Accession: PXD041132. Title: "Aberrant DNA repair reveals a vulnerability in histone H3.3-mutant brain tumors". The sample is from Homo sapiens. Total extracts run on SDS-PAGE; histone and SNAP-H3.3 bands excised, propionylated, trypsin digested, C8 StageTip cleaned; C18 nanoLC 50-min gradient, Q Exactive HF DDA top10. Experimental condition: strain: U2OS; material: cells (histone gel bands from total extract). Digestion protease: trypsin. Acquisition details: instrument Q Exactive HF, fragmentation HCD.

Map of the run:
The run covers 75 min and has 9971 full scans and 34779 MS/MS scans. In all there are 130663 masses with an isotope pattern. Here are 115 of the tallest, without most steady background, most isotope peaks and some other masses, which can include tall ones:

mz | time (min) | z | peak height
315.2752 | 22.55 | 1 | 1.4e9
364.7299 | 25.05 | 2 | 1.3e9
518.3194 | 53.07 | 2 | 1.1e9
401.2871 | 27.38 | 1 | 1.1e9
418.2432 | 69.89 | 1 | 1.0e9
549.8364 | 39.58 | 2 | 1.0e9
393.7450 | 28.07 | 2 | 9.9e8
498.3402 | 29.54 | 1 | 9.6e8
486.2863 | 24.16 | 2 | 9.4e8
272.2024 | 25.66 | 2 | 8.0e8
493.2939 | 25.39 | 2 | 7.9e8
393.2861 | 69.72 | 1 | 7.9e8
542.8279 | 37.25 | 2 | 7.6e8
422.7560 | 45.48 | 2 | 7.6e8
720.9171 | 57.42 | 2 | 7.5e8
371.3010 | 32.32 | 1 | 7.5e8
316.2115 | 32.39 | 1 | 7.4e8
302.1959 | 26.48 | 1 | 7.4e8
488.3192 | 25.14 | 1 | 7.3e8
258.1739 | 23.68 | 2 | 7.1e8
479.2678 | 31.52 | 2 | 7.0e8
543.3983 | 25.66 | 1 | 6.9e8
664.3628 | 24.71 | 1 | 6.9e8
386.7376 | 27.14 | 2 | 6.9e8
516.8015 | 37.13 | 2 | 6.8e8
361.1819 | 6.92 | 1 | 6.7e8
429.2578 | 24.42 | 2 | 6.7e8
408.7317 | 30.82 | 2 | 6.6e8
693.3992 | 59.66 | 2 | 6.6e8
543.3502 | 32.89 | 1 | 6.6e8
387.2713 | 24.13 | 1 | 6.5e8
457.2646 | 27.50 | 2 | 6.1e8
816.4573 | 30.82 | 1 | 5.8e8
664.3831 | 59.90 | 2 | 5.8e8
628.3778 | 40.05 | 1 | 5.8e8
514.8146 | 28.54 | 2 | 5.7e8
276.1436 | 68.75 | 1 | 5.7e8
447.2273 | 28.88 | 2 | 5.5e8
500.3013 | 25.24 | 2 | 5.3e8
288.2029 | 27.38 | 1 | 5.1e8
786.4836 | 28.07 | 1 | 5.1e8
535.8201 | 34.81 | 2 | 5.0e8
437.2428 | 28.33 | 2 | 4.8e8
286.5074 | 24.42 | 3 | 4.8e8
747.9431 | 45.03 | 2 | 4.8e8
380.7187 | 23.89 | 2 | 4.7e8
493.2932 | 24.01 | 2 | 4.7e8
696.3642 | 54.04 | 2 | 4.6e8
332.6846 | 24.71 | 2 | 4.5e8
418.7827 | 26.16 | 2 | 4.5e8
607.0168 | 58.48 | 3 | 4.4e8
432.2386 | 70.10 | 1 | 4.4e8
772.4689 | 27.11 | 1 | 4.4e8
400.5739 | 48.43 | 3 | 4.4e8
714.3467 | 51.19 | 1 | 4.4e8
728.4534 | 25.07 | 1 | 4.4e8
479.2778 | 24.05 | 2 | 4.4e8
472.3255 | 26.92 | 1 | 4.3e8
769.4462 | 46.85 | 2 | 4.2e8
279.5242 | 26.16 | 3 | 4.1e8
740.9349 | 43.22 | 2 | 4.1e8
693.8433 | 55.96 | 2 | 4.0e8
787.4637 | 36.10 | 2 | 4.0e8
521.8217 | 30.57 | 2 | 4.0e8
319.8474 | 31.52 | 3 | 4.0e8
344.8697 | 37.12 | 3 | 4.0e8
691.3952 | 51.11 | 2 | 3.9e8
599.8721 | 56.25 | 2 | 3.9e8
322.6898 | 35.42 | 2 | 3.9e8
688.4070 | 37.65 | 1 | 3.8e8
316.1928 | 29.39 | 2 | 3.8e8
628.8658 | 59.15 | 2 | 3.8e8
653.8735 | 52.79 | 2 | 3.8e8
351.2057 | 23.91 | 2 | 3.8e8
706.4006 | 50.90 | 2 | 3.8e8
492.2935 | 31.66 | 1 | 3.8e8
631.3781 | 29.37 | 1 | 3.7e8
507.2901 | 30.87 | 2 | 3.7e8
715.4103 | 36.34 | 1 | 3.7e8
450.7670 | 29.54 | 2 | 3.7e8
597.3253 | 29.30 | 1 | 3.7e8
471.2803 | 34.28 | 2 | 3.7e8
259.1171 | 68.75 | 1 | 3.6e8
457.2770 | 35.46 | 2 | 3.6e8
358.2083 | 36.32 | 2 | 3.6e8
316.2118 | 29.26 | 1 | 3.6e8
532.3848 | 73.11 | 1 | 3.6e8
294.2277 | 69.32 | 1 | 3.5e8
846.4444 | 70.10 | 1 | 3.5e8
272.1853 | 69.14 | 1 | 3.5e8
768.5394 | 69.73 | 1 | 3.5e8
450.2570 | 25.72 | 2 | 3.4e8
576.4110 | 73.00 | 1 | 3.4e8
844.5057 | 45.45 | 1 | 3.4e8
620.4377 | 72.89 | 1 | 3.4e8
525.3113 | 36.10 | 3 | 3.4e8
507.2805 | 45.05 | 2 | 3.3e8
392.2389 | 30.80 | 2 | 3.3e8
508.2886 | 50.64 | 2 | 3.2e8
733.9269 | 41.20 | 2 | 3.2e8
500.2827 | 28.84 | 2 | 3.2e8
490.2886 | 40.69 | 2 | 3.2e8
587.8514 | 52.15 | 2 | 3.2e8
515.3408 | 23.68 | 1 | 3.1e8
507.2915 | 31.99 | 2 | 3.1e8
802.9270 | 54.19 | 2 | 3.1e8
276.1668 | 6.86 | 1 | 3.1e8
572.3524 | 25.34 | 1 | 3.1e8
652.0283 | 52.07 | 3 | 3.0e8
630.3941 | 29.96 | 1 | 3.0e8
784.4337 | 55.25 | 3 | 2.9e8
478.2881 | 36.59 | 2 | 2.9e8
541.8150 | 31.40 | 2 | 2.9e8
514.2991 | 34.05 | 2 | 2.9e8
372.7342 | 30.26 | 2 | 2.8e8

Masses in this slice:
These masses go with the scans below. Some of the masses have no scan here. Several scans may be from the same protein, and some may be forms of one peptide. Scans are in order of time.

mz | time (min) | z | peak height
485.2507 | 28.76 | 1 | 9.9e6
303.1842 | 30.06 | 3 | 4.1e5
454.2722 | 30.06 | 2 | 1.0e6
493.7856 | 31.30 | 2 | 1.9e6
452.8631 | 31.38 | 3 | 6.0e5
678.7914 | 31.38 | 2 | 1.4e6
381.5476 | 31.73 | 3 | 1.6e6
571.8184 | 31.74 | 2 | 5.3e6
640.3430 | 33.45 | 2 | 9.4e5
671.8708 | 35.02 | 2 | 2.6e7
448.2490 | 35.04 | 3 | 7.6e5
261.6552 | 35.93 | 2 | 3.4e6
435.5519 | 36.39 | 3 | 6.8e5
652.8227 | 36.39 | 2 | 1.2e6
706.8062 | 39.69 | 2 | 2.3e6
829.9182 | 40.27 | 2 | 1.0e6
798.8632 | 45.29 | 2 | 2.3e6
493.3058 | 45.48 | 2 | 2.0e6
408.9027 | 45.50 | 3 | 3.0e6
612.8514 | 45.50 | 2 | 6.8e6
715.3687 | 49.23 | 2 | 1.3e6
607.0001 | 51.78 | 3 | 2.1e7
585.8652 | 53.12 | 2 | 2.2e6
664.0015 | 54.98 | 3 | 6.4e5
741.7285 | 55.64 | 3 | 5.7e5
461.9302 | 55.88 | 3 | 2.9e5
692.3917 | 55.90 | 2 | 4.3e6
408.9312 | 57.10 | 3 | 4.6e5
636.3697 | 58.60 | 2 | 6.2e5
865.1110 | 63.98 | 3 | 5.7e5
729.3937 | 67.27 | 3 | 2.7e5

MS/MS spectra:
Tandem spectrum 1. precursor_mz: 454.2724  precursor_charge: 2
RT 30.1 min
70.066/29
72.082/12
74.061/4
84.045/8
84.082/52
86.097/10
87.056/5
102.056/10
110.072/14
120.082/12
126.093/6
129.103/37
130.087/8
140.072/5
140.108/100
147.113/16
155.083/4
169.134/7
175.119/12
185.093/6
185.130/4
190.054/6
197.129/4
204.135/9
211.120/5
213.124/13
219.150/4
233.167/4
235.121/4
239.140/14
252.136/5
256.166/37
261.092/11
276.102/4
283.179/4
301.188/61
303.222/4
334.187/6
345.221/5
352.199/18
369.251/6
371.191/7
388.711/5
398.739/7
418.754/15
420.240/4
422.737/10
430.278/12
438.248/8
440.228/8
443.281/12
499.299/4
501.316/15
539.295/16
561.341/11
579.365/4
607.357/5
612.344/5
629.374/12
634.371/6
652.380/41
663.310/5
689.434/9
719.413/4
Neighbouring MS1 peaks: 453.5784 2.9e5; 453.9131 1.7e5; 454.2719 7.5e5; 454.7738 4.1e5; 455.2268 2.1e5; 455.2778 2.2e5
Potential peptides: {"AK[Propionyl]LTHPGK": "probable"}
Protein: Tricarboxylate transport protein, mitochondrial (SLC25A1, P53007)
Annotated peaks: y1 (147.113), y2 (204.135), y3 (301.188), y4 (438.248), y5 (539.295), y6 (652.380), y7²⁺ (418.754), b2 (256.166), b3 (369.251), b5 (607.357), y1-H2O (129.103), y1-NH3 (130.087), y3-H2O (283.179), y4-H2O (420.240), y6-H2O (634.371), b2-NH3 (239.140), a5 (579.365), int(LTH-H2O) (334.187), int(LTH) (352.199), imm. P (70.066), imm. T (74.061), imm. K-NH3 (84.082), imm. L/I (86.097), imm. H (110.072)

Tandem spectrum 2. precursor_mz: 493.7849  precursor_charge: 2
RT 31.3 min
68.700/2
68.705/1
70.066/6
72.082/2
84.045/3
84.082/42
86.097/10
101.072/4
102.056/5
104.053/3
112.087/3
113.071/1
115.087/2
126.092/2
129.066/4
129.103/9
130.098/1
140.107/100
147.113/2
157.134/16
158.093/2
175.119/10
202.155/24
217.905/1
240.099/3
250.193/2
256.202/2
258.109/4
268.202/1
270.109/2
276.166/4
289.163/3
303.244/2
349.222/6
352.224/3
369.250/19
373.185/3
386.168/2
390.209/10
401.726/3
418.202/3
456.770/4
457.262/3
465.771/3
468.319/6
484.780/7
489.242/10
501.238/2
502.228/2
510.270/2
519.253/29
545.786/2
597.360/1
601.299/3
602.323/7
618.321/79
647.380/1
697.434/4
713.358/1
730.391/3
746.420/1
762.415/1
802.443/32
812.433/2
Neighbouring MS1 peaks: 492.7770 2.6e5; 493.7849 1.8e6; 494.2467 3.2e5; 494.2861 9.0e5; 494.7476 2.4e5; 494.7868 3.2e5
Potential peptides: {"K[Propionyl]K[Propionyl]VENTR": "probable"}
Protein: Calcyclin-binding protein (CACYBP, Q9HB71)
Annotated peaks: y1 (175.119), y2 (276.166), y3 (390.209), y4 (519.253), y5 (618.321), y6 (802.443), y6²⁺ (401.726), b2 (369.250), b3 (468.319), b4 (597.360), y1-NH3 (158.093), y3-NH3 (373.185), y4-H2O (501.238), y4-NH3 (502.228), y5-NH3 (601.299), b2-NH3 (352.224), a1 (157.134), precursor-H2O²⁺ (484.780), imm. V (72.082), imm. E-H2O (84.045), imm. E (102.056), imm. R-NH3 (112.087)

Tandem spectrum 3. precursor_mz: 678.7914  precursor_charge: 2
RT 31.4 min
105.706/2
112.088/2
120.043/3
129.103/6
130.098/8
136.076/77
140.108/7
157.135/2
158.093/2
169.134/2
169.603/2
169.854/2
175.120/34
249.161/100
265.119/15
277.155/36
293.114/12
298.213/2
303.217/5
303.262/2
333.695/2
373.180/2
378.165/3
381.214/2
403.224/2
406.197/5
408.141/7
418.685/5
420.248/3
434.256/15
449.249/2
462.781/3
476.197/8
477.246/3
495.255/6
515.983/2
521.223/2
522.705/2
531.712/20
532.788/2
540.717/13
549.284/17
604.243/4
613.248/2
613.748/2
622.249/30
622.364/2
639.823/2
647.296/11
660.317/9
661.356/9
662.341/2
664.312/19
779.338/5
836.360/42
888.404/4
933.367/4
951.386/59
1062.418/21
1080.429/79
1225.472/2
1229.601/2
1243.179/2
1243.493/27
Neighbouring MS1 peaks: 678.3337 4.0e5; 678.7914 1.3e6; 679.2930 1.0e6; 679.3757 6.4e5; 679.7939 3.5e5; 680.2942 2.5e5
Potential peptides: {"IYEDGDDDMKR": "secure"}
Protein: Calcyclin-binding protein (CACYBP, Q9HB71)
Annotated peaks: y1 (175.120), y2 (303.217), y3 (434.256), y4 (549.284), y5 (664.312), y6 (779.338), y7 (836.360), y7²⁺ (418.685), y8 (951.386), y8²⁺ (476.197), y9 (1080.429), y9²⁺ (540.717), y10 (1243.493), y10²⁺ (622.249), b2 (277.155), b3 (406.197), b4 (521.223), y1-NH3 (158.093), y8-H2O (933.367), y9-H2O (1062.418), y9-H2O²⁺ (531.712), y10-H2O (1225.472), y10-H2O²⁺ (613.248), a2 (249.161), int(YE-CO) (265.119), int(YE) (293.114), int(YED) (408.141), imm. R-NH3 (112.088), imm. Y (136.076), y10-H2O²⁺ M+1 (613.748)

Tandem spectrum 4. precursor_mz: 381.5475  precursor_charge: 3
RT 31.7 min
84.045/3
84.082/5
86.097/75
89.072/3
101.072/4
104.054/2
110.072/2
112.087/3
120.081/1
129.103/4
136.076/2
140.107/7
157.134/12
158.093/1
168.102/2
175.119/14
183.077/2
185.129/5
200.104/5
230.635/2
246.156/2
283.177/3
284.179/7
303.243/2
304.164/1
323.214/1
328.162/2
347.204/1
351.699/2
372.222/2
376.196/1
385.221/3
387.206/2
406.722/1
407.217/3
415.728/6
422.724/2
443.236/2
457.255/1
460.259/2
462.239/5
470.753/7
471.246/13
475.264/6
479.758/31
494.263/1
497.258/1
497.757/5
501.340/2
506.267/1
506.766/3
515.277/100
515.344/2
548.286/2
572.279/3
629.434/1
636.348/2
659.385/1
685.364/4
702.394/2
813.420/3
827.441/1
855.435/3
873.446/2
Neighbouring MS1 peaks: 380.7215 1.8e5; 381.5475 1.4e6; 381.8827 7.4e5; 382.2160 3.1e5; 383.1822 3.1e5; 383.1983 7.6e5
Potential peptides: {"IAQQLERER": "secure"}
Protein: Charged multivesicular body protein 6 (CHMP6, Q96FZ7)
Annotated peaks: y1 (175.119), y2 (304.164), y3 (460.259), y3²⁺ (230.635), y5 (702.394), y5²⁺ (351.699), y6²⁺ (415.728), y7²⁺ (479.758), y8²⁺ (515.277), b2 (185.129), y1-NH3 (158.093), y3-NH3 (443.236), y4-NH3 (572.279), y5-NH3 (685.364), y6-NH3 (813.420), y6-H2O²⁺ (406.722), y6-NH3²⁺ (407.217), y7-H2O²⁺ (470.753), y7-NH3²⁺ (471.246), y8-H2O²⁺ (506.267), y8-NH3²⁺ (506.766), a2 (157.134), int(AQ) (200.104), int(AQQ) (328.162), imm. E-H2O (84.045), imm. L/I (86.097), imm. Q (101.072), imm. R-NH3 (112.087)

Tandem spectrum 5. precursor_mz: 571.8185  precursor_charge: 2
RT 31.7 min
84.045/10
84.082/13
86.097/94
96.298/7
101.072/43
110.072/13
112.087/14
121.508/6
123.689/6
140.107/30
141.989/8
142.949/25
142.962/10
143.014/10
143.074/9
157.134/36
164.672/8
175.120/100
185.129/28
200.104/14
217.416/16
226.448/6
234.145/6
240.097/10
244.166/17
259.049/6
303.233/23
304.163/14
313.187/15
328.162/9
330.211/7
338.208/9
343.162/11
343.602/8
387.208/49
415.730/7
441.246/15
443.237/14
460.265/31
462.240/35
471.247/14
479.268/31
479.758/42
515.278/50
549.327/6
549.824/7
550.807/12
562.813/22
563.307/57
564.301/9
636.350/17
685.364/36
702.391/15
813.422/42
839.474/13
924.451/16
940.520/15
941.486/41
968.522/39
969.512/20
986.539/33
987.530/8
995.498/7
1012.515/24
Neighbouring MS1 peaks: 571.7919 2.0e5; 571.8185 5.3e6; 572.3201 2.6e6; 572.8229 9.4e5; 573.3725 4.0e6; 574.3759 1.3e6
The same neutral mass as scan 4, at another charge and at about the same time. Shared peaks include scan 4's b2, y1, y2, y3, y5, y6²⁺, y7²⁺ and y8²⁺.
Potential peptides: {"IAQQLERER": "secure"}
Protein: Charged multivesicular body protein 6 (CHMP6, Q96FZ7)
Annotated peaks: y1 (175.120), y2 (304.163), y3 (460.265), y5 (702.391), y6²⁺ (415.730), y7²⁺ (479.758), y8²⁺ (515.278), b2 (185.129), b3 (313.187), b4 (441.246), b7 (839.474), b8 (968.522), y3-NH3 (443.237), y5-NH3 (685.364), y6-NH3 (813.422), y7-NH3 (941.486), y7-NH3²⁺ (471.247), y8-NH3 (1012.515), a2 (157.134), a8 (940.520), precursor-H2O²⁺ (562.813), precursor-NH3²⁺ (563.307), int(AQ) (200.104), int(AQQ) (328.162), imm. E-H2O (84.045), imm. L/I (86.097), imm. Q (101.072), imm. R-NH3 (112.087)

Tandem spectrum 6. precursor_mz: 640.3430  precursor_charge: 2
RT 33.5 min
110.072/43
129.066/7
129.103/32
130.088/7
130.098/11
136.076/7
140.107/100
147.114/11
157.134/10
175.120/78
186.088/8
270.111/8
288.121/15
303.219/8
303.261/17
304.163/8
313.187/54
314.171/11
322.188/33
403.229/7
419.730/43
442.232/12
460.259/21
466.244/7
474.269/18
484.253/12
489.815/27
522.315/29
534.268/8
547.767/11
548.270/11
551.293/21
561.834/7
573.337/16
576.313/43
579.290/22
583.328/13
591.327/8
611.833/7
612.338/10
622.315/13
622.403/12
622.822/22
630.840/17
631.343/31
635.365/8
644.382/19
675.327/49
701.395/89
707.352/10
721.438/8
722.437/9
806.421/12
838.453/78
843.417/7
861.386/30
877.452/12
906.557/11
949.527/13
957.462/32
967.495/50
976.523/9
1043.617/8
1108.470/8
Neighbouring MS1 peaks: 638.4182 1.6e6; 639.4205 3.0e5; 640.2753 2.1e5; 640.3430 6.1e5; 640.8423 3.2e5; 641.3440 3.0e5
Potential peptides: {"GAK[Propionyl]EHGAVAVER": "probable"}
Protein: NSFL1 cofactor p47 (NSFL1C, Q9UNZ2)
Annotated peaks: y1 (175.120), y2 (304.163), y3 (403.229), y4 (474.269), y5 (573.337), y6 (644.382), y7 (701.395), y8 (838.453), y8²⁺ (419.730), y9 (967.495), y9²⁺ (484.253), y10²⁺ (576.313), y11²⁺ (611.833), b2 (129.066), b3 (313.187), b4 (442.232), b5 (579.290), b7 (707.352), b8 (806.421), b9 (877.452), b10 (976.523), a5 (551.293), precursor-H2O²⁺ (631.343), int(K[Propionyl]E) (314.171), imm. H (110.072), y11²⁺ M+1 (612.338)

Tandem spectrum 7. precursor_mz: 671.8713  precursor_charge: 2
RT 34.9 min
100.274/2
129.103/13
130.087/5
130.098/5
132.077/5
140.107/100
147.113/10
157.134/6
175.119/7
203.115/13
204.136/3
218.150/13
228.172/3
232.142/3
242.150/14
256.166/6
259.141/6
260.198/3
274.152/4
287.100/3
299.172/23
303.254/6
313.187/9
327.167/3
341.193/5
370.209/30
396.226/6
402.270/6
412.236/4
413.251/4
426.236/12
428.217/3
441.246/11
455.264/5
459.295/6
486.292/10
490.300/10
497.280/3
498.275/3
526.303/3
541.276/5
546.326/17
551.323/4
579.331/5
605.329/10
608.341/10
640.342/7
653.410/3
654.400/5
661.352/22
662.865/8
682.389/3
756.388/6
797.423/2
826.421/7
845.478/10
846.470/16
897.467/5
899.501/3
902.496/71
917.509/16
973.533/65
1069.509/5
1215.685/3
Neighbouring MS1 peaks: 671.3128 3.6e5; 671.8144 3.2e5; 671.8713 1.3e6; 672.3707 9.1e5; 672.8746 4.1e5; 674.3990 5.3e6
Potential peptides: {"QLQQK[Propionyl]QASSIR": "probable"}
Protein: Isoform 4 of Leucine-rich repeat flightless-interacting protein 1 (LRRFIP1, Q32MZ4-4)
Annotated peaks: y1 (175.119), y7 (845.478), y8 (973.533), b2 (242.150), b3 (370.209), b4 (498.275), b5 (682.389), b7²⁺ (441.246), precursor-H2O²⁺ (662.865)

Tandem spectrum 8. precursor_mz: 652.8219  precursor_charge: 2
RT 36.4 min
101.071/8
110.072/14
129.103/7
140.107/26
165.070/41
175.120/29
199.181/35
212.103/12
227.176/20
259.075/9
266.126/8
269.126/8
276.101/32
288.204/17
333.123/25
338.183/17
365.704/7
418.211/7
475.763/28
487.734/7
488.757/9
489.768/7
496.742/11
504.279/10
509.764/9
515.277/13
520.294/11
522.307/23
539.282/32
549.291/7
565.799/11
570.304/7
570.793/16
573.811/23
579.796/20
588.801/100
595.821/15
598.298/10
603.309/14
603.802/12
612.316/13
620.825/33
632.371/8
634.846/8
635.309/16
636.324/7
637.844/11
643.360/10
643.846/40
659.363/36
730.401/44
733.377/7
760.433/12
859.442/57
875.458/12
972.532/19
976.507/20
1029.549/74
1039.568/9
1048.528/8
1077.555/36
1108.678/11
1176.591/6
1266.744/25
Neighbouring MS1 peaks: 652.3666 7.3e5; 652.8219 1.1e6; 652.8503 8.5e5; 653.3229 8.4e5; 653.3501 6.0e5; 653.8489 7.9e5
Potential peptides: {"M[Oxidation]QGLEAHK[Propionyl]YR": "probable"}
Protein: Tricarboxylate transport protein, mitochondrial (SLC25A1, P53007)
Annotated peaks: y1 (175.120), y2 (338.183), y3 (522.307), y4 (659.363), y5 (730.401), y5²⁺ (365.704), y6 (859.442), y7 (972.532), y8 (1029.549), y8²⁺ (515.277), b2 (276.101), b3 (333.123), y9-H2O²⁺ (570.304), y9-NH3²⁺ (570.793), b2-CH4SO (212.103), b2-NH3 (259.075), b3-CH4SO (269.126), precursor-CH4SO²⁺ (620.825), imm. Q (101.071), imm. H (110.072)

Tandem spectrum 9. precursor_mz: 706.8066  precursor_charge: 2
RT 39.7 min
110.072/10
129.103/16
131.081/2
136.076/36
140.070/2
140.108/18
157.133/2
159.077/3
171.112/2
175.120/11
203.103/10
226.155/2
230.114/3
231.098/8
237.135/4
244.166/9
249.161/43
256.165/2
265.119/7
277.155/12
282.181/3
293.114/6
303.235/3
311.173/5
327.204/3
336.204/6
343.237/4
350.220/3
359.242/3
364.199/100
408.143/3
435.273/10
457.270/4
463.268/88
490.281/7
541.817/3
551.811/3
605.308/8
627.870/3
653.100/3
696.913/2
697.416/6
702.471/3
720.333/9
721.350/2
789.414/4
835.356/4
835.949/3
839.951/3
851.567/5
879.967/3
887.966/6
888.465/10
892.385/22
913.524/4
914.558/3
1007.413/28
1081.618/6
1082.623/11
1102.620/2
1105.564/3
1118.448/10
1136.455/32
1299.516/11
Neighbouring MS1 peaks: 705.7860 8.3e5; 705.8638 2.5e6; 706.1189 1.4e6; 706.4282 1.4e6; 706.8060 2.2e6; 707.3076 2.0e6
Compared with scan 3, this peptide measures about 56.03 Da heavier. Shared peaks include scan 3's b2 and y1. Moved by the same mass: that scan's y2 to 359.242, y3 to 490.281, y4 to 605.308, y5 to 720.333, y6 to 835.356.
Potential peptides: {"IYEDGDDDMK[Propionyl]R": "probable"}
Protein: Calcyclin-binding protein (CACYBP, Q9HB71)
Annotated peaks: y1 (175.120), y2 (359.242), y3 (490.281), y4 (605.308), y5 (720.333), y6 (835.356), y7 (892.385), y8 (1007.413), y9 (1136.455), y10 (1299.516), b2 (277.155), y9-H2O (1118.448), a2 (249.161), int(YED) (408.143), imm. Y (136.076)

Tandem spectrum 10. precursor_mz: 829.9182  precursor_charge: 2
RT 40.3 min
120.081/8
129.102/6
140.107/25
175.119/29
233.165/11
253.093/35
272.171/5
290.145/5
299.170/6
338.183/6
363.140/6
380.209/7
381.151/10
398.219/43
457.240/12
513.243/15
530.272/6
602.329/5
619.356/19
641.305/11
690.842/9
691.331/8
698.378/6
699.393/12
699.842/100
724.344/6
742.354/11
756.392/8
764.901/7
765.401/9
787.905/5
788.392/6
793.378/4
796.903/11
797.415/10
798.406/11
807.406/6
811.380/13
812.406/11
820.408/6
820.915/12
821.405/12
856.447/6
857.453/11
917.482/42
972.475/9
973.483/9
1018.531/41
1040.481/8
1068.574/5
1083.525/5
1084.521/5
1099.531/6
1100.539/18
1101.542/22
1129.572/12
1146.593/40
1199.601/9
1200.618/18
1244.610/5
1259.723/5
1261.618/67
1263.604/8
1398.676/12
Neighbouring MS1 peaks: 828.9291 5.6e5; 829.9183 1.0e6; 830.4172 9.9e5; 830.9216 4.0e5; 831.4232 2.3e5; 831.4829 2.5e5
Potential peptides: {"FIHDQTSPNPK[Propionyl]YR": "probable"}
Protein: Tricarboxylate transport protein, mitochondrial (SLC25A1, P53007)
Annotated peaks: y1 (175.119), y2 (338.183), y4 (619.356), y7 (917.482), y8 (1018.531), y9 (1146.593), y10 (1261.618), y11 (1398.676), y11²⁺ (699.842), y12²⁺ (756.392), b3 (398.219), b4 (513.243), b5 (641.305), b6 (742.354), b9 (1040.481), y4-NH3 (602.329), y9-NH3 (1129.572), y11-H2O²⁺ (690.842), y11-NH3²⁺ (691.331), b3-H2O (380.209), b6-H2O (724.344), b7-H2O (811.380), a2 (233.165), precursor-H2O²⁺ (820.915), precursor-NH3²⁺ (821.405), int(HD) (253.093), int(HDQ) (381.151), imm. F (120.081)

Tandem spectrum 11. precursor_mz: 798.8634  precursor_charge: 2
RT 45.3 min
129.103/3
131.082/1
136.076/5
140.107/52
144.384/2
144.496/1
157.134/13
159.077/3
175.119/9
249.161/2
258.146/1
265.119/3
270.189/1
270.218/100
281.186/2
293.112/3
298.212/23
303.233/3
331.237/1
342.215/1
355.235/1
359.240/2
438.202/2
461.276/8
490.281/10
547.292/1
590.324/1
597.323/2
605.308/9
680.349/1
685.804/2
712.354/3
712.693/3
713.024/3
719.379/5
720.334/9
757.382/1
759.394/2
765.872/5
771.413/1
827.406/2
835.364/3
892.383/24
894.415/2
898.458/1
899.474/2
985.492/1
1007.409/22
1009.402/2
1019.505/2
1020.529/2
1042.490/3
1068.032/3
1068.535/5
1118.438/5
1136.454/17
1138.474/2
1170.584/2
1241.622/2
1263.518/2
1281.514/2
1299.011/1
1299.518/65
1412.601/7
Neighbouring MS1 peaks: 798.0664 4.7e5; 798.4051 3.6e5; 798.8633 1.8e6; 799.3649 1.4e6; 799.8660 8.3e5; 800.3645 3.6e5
Against scan 9, the neutral mass is about 184.11 Da heavier. Shared peaks include scan 9's y3, y4, y5, y6, y7, y8, y9 and y10. Moved by the same mass: scan 9's b2 to 461.276 (b3 here).
Potential peptides: {"K[Propionyl]IYEDGDDDMK[Propionyl]R": "probable"}
Protein: Calcyclin-binding protein (CACYBP, Q9HB71)
Annotated peaks: y1 (175.119), y2 (359.240), y3 (490.281), y4 (605.308), y5 (720.334), y6 (835.364), y7 (892.383), y8 (1007.409), y9 (1136.454), y10 (1299.518), y11 (1412.601), b2 (298.212), b3 (461.276), b4 (590.324), y2-NH3 (342.215), y9-H2O (1118.438), y10-H2O (1281.514), b2-NH3 (281.186), a1 (157.134), a2 (270.218), int(YE-CO) (265.119), int(YE) (293.112), imm. Y (136.076)

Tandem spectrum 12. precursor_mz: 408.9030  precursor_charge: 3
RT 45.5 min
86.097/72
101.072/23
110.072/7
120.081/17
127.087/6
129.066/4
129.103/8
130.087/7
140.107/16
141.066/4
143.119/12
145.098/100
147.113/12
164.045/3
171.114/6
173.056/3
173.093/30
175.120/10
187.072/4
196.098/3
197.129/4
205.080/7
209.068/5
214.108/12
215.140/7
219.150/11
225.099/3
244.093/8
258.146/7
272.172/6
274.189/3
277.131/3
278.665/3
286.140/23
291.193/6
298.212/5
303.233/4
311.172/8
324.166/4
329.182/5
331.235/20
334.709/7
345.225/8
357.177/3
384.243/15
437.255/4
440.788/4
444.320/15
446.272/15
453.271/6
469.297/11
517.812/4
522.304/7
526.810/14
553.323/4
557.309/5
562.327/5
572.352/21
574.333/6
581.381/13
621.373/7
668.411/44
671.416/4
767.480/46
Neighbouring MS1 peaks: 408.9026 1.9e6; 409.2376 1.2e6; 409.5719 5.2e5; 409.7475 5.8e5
Potential peptides: {"TADGIVSHLK[Propionyl]K": "probable"}
Protein: Protein disulfide-isomerase A3 (PDIA3, P30101)
Annotated peaks: y1 (147.113), y2 (331.235), y3 (444.320), y4 (581.381), y4²⁺ (291.193), y5 (668.411), y5²⁺ (334.709), y6 (767.480), y6²⁺ (384.243), y7²⁺ (440.788), y8²⁺ (469.297), y9²⁺ (526.810), y10²⁺ (562.327), b2 (173.093), y1-H2O (129.103), y1-NH3 (130.087), y10-H2O²⁺ (553.323), a2 (145.098), int(GI-CO) (143.119), int(GI) (171.114), int(DG) (173.056), int(AD) (187.072), int(SH) (225.099), int(ADG) (244.093), int(DGI) (286.140), int(LK[Propionyl]) (298.212), int(VSH) (324.166), int(ADGI) (357.177), int(IVSH) (437.255), int(SHLK[Propionyl]) (522.304), imm. L/I (86.097), imm. H (110.072)

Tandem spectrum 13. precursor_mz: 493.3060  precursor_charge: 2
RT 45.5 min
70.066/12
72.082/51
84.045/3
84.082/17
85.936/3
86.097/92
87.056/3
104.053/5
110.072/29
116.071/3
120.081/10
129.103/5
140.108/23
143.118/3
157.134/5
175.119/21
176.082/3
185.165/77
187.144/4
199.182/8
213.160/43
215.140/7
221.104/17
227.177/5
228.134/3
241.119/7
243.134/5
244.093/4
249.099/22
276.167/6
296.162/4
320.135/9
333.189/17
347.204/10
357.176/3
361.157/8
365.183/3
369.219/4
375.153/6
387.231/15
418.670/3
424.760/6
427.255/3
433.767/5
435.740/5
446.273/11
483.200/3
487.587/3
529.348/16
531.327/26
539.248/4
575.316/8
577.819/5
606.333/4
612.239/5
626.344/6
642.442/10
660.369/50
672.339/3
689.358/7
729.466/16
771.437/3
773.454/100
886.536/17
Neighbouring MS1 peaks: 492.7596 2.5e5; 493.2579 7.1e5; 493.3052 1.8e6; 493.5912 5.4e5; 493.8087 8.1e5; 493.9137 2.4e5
Potential peptides: {"VLLEK[Propionyl]ATR": "probable"}
Protein: Calcyclin-binding protein (CACYBP, Q9HB71)
Annotated peaks: y1 (175.119), y2 (276.167), y3 (347.204), y4 (531.327), y5 (660.369), y6 (773.454), y6²⁺ (387.231), y7 (886.536), b2 (213.160), a2 (185.165), int(LL-CO) (199.182), int(LE-CO) (215.140), int(LL) (227.177), int(LE) (243.134), int(LEK[Propionyl]) (427.255), imm. V (72.082), imm. E-H2O (84.045), imm. L/I (86.097)

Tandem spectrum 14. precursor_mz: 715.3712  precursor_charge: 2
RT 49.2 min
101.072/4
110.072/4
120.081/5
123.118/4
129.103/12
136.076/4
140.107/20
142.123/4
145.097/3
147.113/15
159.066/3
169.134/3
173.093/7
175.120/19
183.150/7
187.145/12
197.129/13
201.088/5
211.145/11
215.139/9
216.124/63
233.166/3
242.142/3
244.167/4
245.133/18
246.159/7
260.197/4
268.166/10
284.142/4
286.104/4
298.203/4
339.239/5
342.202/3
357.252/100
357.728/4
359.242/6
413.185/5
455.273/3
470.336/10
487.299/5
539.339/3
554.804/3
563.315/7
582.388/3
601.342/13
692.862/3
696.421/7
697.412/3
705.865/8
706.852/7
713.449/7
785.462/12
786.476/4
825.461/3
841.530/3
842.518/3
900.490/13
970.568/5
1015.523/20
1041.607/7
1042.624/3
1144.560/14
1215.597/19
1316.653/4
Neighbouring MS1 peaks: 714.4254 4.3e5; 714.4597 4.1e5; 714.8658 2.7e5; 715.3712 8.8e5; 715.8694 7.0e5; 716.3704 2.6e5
Potential peptides: {"LTAEDDALNQIAR": "secure"}
Protein: Isoform 4 of Leucine-rich repeat flightless-interacting protein 1 (LRRFIP1, Q32MZ4-4)
Annotated peaks: y1 (175.120), y2 (246.159), y3 (359.242), y4 (487.299), y5 (601.342), y7 (785.462), y8 (900.490), y9 (1015.523), y10 (1144.560), y11 (1215.597), y12 (1316.653), b2 (215.139), b2-H2O (197.129), b3-H2O (268.166), a2 (187.145), precursor-NH3²⁺ (706.852), imm. Q (101.072)

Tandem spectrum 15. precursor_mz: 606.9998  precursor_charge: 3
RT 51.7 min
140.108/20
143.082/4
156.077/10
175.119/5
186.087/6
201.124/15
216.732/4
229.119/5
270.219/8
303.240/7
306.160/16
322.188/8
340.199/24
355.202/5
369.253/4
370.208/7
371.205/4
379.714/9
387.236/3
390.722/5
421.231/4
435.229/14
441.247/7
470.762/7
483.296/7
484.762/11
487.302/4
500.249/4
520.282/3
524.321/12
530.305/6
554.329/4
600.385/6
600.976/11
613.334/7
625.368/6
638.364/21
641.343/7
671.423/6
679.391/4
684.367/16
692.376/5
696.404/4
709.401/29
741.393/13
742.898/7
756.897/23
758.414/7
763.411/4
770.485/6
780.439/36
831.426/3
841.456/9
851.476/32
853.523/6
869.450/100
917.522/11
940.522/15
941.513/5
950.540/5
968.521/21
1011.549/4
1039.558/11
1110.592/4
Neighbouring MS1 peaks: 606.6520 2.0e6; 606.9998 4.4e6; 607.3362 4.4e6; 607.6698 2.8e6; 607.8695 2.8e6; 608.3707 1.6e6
Potential peptides: no reliable match

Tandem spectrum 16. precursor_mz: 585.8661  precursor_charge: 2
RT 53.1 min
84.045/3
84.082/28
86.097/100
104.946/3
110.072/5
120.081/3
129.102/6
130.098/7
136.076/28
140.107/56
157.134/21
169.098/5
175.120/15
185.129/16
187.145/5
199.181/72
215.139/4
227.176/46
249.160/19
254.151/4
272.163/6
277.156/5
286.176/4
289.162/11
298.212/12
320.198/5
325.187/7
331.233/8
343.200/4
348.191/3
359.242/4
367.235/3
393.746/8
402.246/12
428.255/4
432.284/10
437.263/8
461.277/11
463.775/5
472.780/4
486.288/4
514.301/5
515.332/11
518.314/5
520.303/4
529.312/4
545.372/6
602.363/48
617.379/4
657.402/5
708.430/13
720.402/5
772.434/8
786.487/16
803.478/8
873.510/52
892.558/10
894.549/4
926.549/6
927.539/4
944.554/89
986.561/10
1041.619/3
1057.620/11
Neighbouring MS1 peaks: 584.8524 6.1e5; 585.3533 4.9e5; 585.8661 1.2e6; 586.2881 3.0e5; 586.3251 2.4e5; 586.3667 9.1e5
Potential peptides: {"LLASK[Propionyl]SLLNR": "probable"}
Protein: Translocon-associated protein subunit beta (SSR2, P43308)
Annotated peaks: y1 (175.120), y2 (289.162), y3 (402.246), y4 (515.332), y5 (602.363), y6 (786.487), y6²⁺ (393.746), y7 (873.510), y7²⁺ (437.263), y8 (944.554), y8²⁺ (472.780), b2 (227.176), b3 (298.212), y7-H2O²⁺ (428.255), y8-H2O (926.549), y8-H2O²⁺ (463.775), b4-H2O (367.235), a2 (199.181), int(LA-CO) (157.134), int(LA) (185.129), int(SK[Propionyl]-H2O) (254.151), int(SK[Propionyl]) (272.163), int(ASK[Propionyl]-H2O) (325.187), int(ASK[Propionyl]) (343.200), imm. L/I (86.097)

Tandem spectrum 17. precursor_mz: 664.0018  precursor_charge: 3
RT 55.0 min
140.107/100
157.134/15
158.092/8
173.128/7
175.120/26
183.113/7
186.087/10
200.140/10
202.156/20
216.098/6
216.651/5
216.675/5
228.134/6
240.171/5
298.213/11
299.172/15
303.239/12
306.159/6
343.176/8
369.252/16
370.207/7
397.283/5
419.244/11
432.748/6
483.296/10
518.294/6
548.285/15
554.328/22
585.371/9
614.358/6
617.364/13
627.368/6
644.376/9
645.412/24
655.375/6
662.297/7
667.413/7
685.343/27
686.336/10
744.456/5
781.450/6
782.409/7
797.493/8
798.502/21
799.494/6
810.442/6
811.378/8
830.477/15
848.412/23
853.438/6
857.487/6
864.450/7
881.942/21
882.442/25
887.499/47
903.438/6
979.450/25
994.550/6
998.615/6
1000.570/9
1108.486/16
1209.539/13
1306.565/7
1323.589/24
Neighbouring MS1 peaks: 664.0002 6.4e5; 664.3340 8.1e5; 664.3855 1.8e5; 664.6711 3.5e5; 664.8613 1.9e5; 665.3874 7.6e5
Potential peptides: {"K[Propionyl]K[Propionyl]NAINTEMYHEIMR": "favoured", "[Propionyl]-KK[Propionyl]NAINTEMYHEIMR": "outside chance"}
Protein: Enoyl-CoA delta isomerase 2 (ECI2, O75521)
Annotated peaks, taking the likeliest candidate: y1 (175.120), y2 (306.159), y3 (419.244), y4 (548.285), y5 (685.343), y5²⁺ (343.176), y6 (848.412), y7 (979.450), y8 (1108.486), y9 (1209.539), y10 (1323.589), y10²⁺ (662.297), y13²⁺ (811.378), y14²⁺ (903.438), b2 (369.252), b3 (483.296), b4 (554.328), b5 (667.413), b6 (781.450), y1-NH3 (158.092), y10-NH3 (1306.565), b7-H2O²⁺ (432.748), a1 (157.134), int(NAI) (299.172), int(K[Propionyl]NA) (370.207)

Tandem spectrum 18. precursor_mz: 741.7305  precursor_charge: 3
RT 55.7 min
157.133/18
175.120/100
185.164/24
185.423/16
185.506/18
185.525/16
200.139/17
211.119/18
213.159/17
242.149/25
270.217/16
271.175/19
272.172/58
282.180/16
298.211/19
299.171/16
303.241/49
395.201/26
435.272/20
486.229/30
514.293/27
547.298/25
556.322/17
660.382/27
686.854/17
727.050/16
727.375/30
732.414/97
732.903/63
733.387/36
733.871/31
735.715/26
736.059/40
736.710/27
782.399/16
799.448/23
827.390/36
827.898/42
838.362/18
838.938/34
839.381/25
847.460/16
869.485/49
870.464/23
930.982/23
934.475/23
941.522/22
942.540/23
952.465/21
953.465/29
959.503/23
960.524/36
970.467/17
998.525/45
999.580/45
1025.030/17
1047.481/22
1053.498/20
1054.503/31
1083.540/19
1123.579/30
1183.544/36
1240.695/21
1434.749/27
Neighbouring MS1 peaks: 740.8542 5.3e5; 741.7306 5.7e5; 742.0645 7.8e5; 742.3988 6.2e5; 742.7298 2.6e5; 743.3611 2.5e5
Potential peptides: {"AREEFRPTIYSNVIK[Propionyl]GMR": "probable"}
Protein: Guanine nucleotide-binding protein subunit alpha-13 (GNA13, Q14344)
Annotated peaks: y1 (175.120), y4 (547.298), y5 (660.382), y8 (960.524), y9 (1123.579), y12 (1434.749), y14²⁺ (869.485), y16²⁺ (998.525), b4 (486.229), b6²⁺ (395.201), b13²⁺ (782.399), b14²⁺ (838.938), b16²⁺ (959.503), b17²⁺ (1025.030), b2-NH3 (211.119), b8-NH3 (970.467), b9-NH3 (1083.540), precursor-H2O³⁺ (735.715), precursor-NH3³⁺ (736.059)

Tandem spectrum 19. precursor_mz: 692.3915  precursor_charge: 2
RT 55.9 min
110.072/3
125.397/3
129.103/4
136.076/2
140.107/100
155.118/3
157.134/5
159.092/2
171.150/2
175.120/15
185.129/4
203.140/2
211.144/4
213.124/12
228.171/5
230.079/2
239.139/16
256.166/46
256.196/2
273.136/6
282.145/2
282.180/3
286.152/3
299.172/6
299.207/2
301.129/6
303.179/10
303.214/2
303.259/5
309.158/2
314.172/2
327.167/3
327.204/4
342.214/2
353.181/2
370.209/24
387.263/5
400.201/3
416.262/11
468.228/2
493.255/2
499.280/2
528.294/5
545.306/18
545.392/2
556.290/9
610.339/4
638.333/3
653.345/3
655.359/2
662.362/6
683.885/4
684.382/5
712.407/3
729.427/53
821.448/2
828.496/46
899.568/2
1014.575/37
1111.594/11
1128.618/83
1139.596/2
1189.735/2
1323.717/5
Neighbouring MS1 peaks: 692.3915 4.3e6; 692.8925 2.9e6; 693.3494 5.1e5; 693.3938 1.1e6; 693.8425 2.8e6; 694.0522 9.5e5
Potential peptides: {"AK[Propionyl]NWVK[Propionyl]ELQR": "probable"}
Protein: Ras-related protein Rab-5A (RAB5A, P20339) (or a close relative)
Annotated peaks: y1 (175.120), y2 (303.179), y3 (416.262), y4 (545.306), y5 (729.427), y6 (828.496), y7 (1014.575), y8 (1128.618), b2 (256.166), b3 (370.209), b4 (556.290), b5 (655.359), y2-NH3 (286.152), y5-NH3 (712.407), y7-NH3²⁺ (499.280), y8-NH3 (1111.594), b2-NH3 (239.139), b3-NH3 (353.181), b5-NH3 (638.333), a2 (228.171), a3 (342.214), a4 (528.294), precursor-NH3²⁺ (683.885), int(NW-CO) (273.136), int(K[Propionyl]N) (299.172), int(NW) (301.129), int(K[Propionyl]E) (314.172), int(NWV) (400.201), imm. W (159.092), precursor-NH3²⁺ M+1 (684.382)

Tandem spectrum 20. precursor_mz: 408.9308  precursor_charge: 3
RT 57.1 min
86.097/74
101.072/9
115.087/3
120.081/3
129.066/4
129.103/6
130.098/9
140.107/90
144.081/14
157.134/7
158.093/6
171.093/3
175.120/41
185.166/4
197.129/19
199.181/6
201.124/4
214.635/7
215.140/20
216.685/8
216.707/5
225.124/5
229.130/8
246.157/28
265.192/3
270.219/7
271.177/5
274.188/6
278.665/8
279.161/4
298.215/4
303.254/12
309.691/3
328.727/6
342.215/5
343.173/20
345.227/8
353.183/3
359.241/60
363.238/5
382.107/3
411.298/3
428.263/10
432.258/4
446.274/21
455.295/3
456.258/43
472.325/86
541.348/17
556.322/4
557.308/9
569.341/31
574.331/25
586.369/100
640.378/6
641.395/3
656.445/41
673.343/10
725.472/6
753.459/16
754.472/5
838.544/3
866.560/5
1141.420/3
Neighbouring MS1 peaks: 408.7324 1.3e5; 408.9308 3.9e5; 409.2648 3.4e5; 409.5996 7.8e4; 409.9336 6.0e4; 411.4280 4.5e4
Potential peptides: {"ARDLIK[Propionyl]LLAR": "probable"}
Protein: KRR1 small subunit processome component homolog (KRR1, Q13601)
Annotated peaks: y1 (175.120), y2 (246.157), y3 (359.241), y4 (472.325), y5 (656.445), y5²⁺ (328.727), b3 (343.173), b4 (456.258), b5 (569.341), b6 (753.459), y1-NH3 (158.093), y2-NH3 (229.130), y3-NH3 (342.215), y4-NH3 (455.295), a4 (428.263), a5 (541.348), a6 (725.472), int(IK[Propionyl]-CO) (270.219), int(IK[Propionyl]) (298.215), int(LIK[Propionyl]) (411.298), imm. L/I (86.097)

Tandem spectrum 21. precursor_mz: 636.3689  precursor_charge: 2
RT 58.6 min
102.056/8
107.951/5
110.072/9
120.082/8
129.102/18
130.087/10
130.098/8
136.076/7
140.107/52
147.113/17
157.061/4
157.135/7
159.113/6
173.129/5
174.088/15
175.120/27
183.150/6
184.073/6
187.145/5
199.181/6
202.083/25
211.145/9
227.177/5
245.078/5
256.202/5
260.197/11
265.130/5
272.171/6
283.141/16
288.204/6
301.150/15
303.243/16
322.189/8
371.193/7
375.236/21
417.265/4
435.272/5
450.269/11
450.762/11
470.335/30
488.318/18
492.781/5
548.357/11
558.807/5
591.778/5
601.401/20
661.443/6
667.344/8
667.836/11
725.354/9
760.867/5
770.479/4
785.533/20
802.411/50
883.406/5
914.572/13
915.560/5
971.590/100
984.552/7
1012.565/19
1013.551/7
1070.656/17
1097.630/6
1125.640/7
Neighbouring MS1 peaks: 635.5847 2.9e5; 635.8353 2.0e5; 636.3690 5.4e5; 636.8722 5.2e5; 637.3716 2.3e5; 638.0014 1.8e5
Potential peptides: {"NSVGEK[Propionyl]ILSLR": "probable"}
Protein: RISC-loading complex subunit TARBP2 (TARBP2, Q15633)
Annotated peaks: y1 (175.120), y2 (288.204), y3 (375.236), y4 (488.318), y5 (601.401), y6 (785.533), y7 (914.572), y8 (971.590), y9 (1070.656), b2 (202.083), b3 (301.150), b9 (984.552), b9²⁺ (492.781), b10 (1097.630), b2-H2O (184.073), b3-H2O (283.141), a2 (174.088), int(IL-CO) (199.181), int(IL) (227.177), int(GEK[Propionyl]) (371.193), imm. E (102.056)

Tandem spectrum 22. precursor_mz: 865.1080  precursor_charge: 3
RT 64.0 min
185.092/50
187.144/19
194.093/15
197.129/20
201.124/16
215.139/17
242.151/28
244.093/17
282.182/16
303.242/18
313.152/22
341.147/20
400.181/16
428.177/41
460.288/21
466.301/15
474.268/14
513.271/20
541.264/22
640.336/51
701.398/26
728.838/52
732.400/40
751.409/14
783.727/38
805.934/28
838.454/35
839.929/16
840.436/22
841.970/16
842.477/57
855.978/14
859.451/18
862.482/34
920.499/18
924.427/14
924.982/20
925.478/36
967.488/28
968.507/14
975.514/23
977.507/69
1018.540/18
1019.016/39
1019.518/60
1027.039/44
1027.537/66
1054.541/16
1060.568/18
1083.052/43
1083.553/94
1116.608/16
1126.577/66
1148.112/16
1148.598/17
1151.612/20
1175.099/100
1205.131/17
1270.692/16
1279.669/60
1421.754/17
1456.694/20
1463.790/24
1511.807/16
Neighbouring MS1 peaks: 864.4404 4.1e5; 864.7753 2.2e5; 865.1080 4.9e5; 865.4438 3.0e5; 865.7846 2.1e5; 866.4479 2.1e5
Relative to scan 6, the neutral mass is about 1313.63 Da heavier. Recurring here: scan 6's y4, y7, y8 and y9.
Potential peptides: {"SPNELVDDLFK[Propionyl]GAK[Propionyl]EHGAVAVER": "probable"}
Protein: NSFL1 cofactor p47 (NSFL1C, Q9UNZ2)
Annotated peaks: y4 (474.268), y7 (701.398), y8 (838.454), y9 (967.488), y10 (1151.612), y12 (1279.669), y13 (1463.790), y13²⁺ (732.400), y14²⁺ (805.934), y15²⁺ (862.482), y17²⁺ (977.507), y18²⁺ (1027.039), y20²⁺ (1148.112), y21²⁺ (1205.131), b2 (185.092), b4 (428.177), b5 (541.264), b6 (640.336), y17-H2O²⁺ (968.507), y18-NH3²⁺ (1018.540), a4 (400.181), a5 (513.271), precursor-NH3³⁺ (859.451), int(AVA) (242.151), int(PNE) (341.147), y18²⁺ M+1 (1027.537)

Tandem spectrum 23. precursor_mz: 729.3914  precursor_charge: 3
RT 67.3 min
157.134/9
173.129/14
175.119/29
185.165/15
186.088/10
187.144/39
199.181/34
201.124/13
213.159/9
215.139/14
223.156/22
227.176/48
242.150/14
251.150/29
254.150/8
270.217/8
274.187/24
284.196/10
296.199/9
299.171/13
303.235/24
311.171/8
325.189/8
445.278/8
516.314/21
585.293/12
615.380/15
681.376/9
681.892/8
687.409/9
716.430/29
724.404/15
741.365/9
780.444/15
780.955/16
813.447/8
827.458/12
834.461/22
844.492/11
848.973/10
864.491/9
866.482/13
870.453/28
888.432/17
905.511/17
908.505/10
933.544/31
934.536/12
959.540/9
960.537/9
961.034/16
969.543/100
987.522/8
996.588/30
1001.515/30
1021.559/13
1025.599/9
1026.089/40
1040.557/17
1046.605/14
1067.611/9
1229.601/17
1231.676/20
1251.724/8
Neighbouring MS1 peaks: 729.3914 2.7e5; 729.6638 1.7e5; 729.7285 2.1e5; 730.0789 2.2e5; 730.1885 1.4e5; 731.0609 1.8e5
Potential peptides: {"VLDFEHFLPMLQTVAK[Propionyl]NK": "uncertain", "VLDFEHFLPMLQTVAKNK[Propionyl]": "uncertain"}
Protein: Myosin light polypeptide 6 (MYL6, P60660)
Annotated peaks, taking the likeliest candidate: y3 (445.278), y4 (516.314), y5 (615.380), y6 (716.430), y7 (844.492), y16²⁺ (987.522), b2 (213.159), b6 (741.365), b7 (888.432), b8 (1001.515), b10 (1229.601), y7-NH3 (827.458), a2 (185.165)

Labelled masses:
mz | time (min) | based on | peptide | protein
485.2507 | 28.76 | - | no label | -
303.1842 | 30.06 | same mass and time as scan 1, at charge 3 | AK[Propionyl]LTHPGK | SLC25A1
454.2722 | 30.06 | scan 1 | AK[Propionyl]LTHPGK | SLC25A1
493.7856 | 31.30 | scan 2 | K[Propionyl]K[Propionyl]VENTR | CACYBP
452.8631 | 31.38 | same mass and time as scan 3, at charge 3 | IYEDGDDDMKR | CACYBP
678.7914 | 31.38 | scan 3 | IYEDGDDDMKR | CACYBP
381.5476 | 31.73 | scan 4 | IAQQLERER | CHMP6
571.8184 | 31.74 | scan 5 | IAQQLERER | CHMP6
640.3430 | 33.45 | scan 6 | GAK[Propionyl]EHGAVAVER | NSFL1C
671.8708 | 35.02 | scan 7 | QLQQK[Propionyl]QASSIR | LRRFIP1
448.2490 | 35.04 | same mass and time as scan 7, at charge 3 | QLQQK[Propionyl]QASSIR | LRRFIP1
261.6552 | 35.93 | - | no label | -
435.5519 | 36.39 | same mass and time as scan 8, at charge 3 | M[Oxidation]QGLEAHK[Propionyl]YR | SLC25A1
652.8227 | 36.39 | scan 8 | M[Oxidation]QGLEAHK[Propionyl]YR | SLC25A1
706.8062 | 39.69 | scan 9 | IYEDGDDDMK[Propionyl]R | CACYBP
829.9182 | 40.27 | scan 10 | FIHDQTSPNPK[Propionyl]YR | SLC25A1
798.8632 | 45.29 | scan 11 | K[Propionyl]IYEDGDDDMK[Propionyl]R | CACYBP
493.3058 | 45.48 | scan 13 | VLLEK[Propionyl]ATR | CACYBP
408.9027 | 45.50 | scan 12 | TADGIVSHLK[Propionyl]K | PDIA3
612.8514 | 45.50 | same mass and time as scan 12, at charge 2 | TADGIVSHLK[Propionyl]K | PDIA3
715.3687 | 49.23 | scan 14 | LTAEDDALNQIAR | LRRFIP1
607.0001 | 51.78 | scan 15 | no label | -
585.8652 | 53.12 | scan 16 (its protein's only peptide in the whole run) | LLASK[Propionyl]SLLNR | SSR2 (rests on one peptide)
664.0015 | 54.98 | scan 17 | K[Propionyl]K[Propionyl]NAINTEMYHEIMR (site uncertain) | ECI2
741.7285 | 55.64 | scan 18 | AREEFRPTIYSNVIK[Propionyl]GMR | GNA13
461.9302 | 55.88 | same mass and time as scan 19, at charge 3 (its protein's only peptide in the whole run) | AK[Propionyl]NWVK[Propionyl]ELQR | RAB5A (or a close relative) (rests on one peptide)
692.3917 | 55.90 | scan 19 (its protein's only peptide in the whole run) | AK[Propionyl]NWVK[Propionyl]ELQR | RAB5A (or a close relative) (rests on one peptide)
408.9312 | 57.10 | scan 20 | ARDLIK[Propionyl]LLAR | KRR1
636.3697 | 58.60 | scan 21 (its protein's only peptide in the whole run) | NSVGEK[Propionyl]ILSLR | TARBP2 (rests on one peptide)
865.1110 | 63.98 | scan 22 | SPNELVDDLFK[Propionyl]GAK[Propionyl]EHGAVAVER | NSFL1C
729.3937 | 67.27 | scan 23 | VLDFEHFLPMLQTVAK[Propionyl]NK (site uncertain) | MYL6

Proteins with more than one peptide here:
- Scans 1, 8 and 10: 3 peptides of Tricarboxylate transport protein, mitochondrial (SLC25A1, P53007). These scans cover residues 20-27, 150-162 and 248-257 of its 311 residues.
- Scans 2, 3, 9, 11 and 13: 4 peptides of Calcyclin-binding protein (CACYBP, Q9HB71). These scans cover residues 15-22, 156-162 and 197-208 of its 228 residues.
- Scans 6 and 22: 2 peptides of NSFL1 cofactor p47 (NSFL1C, Q9UNZ2). These scans cover residues 114-136 of its 370 residues.
- Scans 7 and 14: 2 peptides of Isoform 4 of Leucine-rich repeat flightless-interacting protein 1 (LRRFIP1, Q32MZ4-4). These scans cover residues 19-31 and 381-391 of its 640 residues.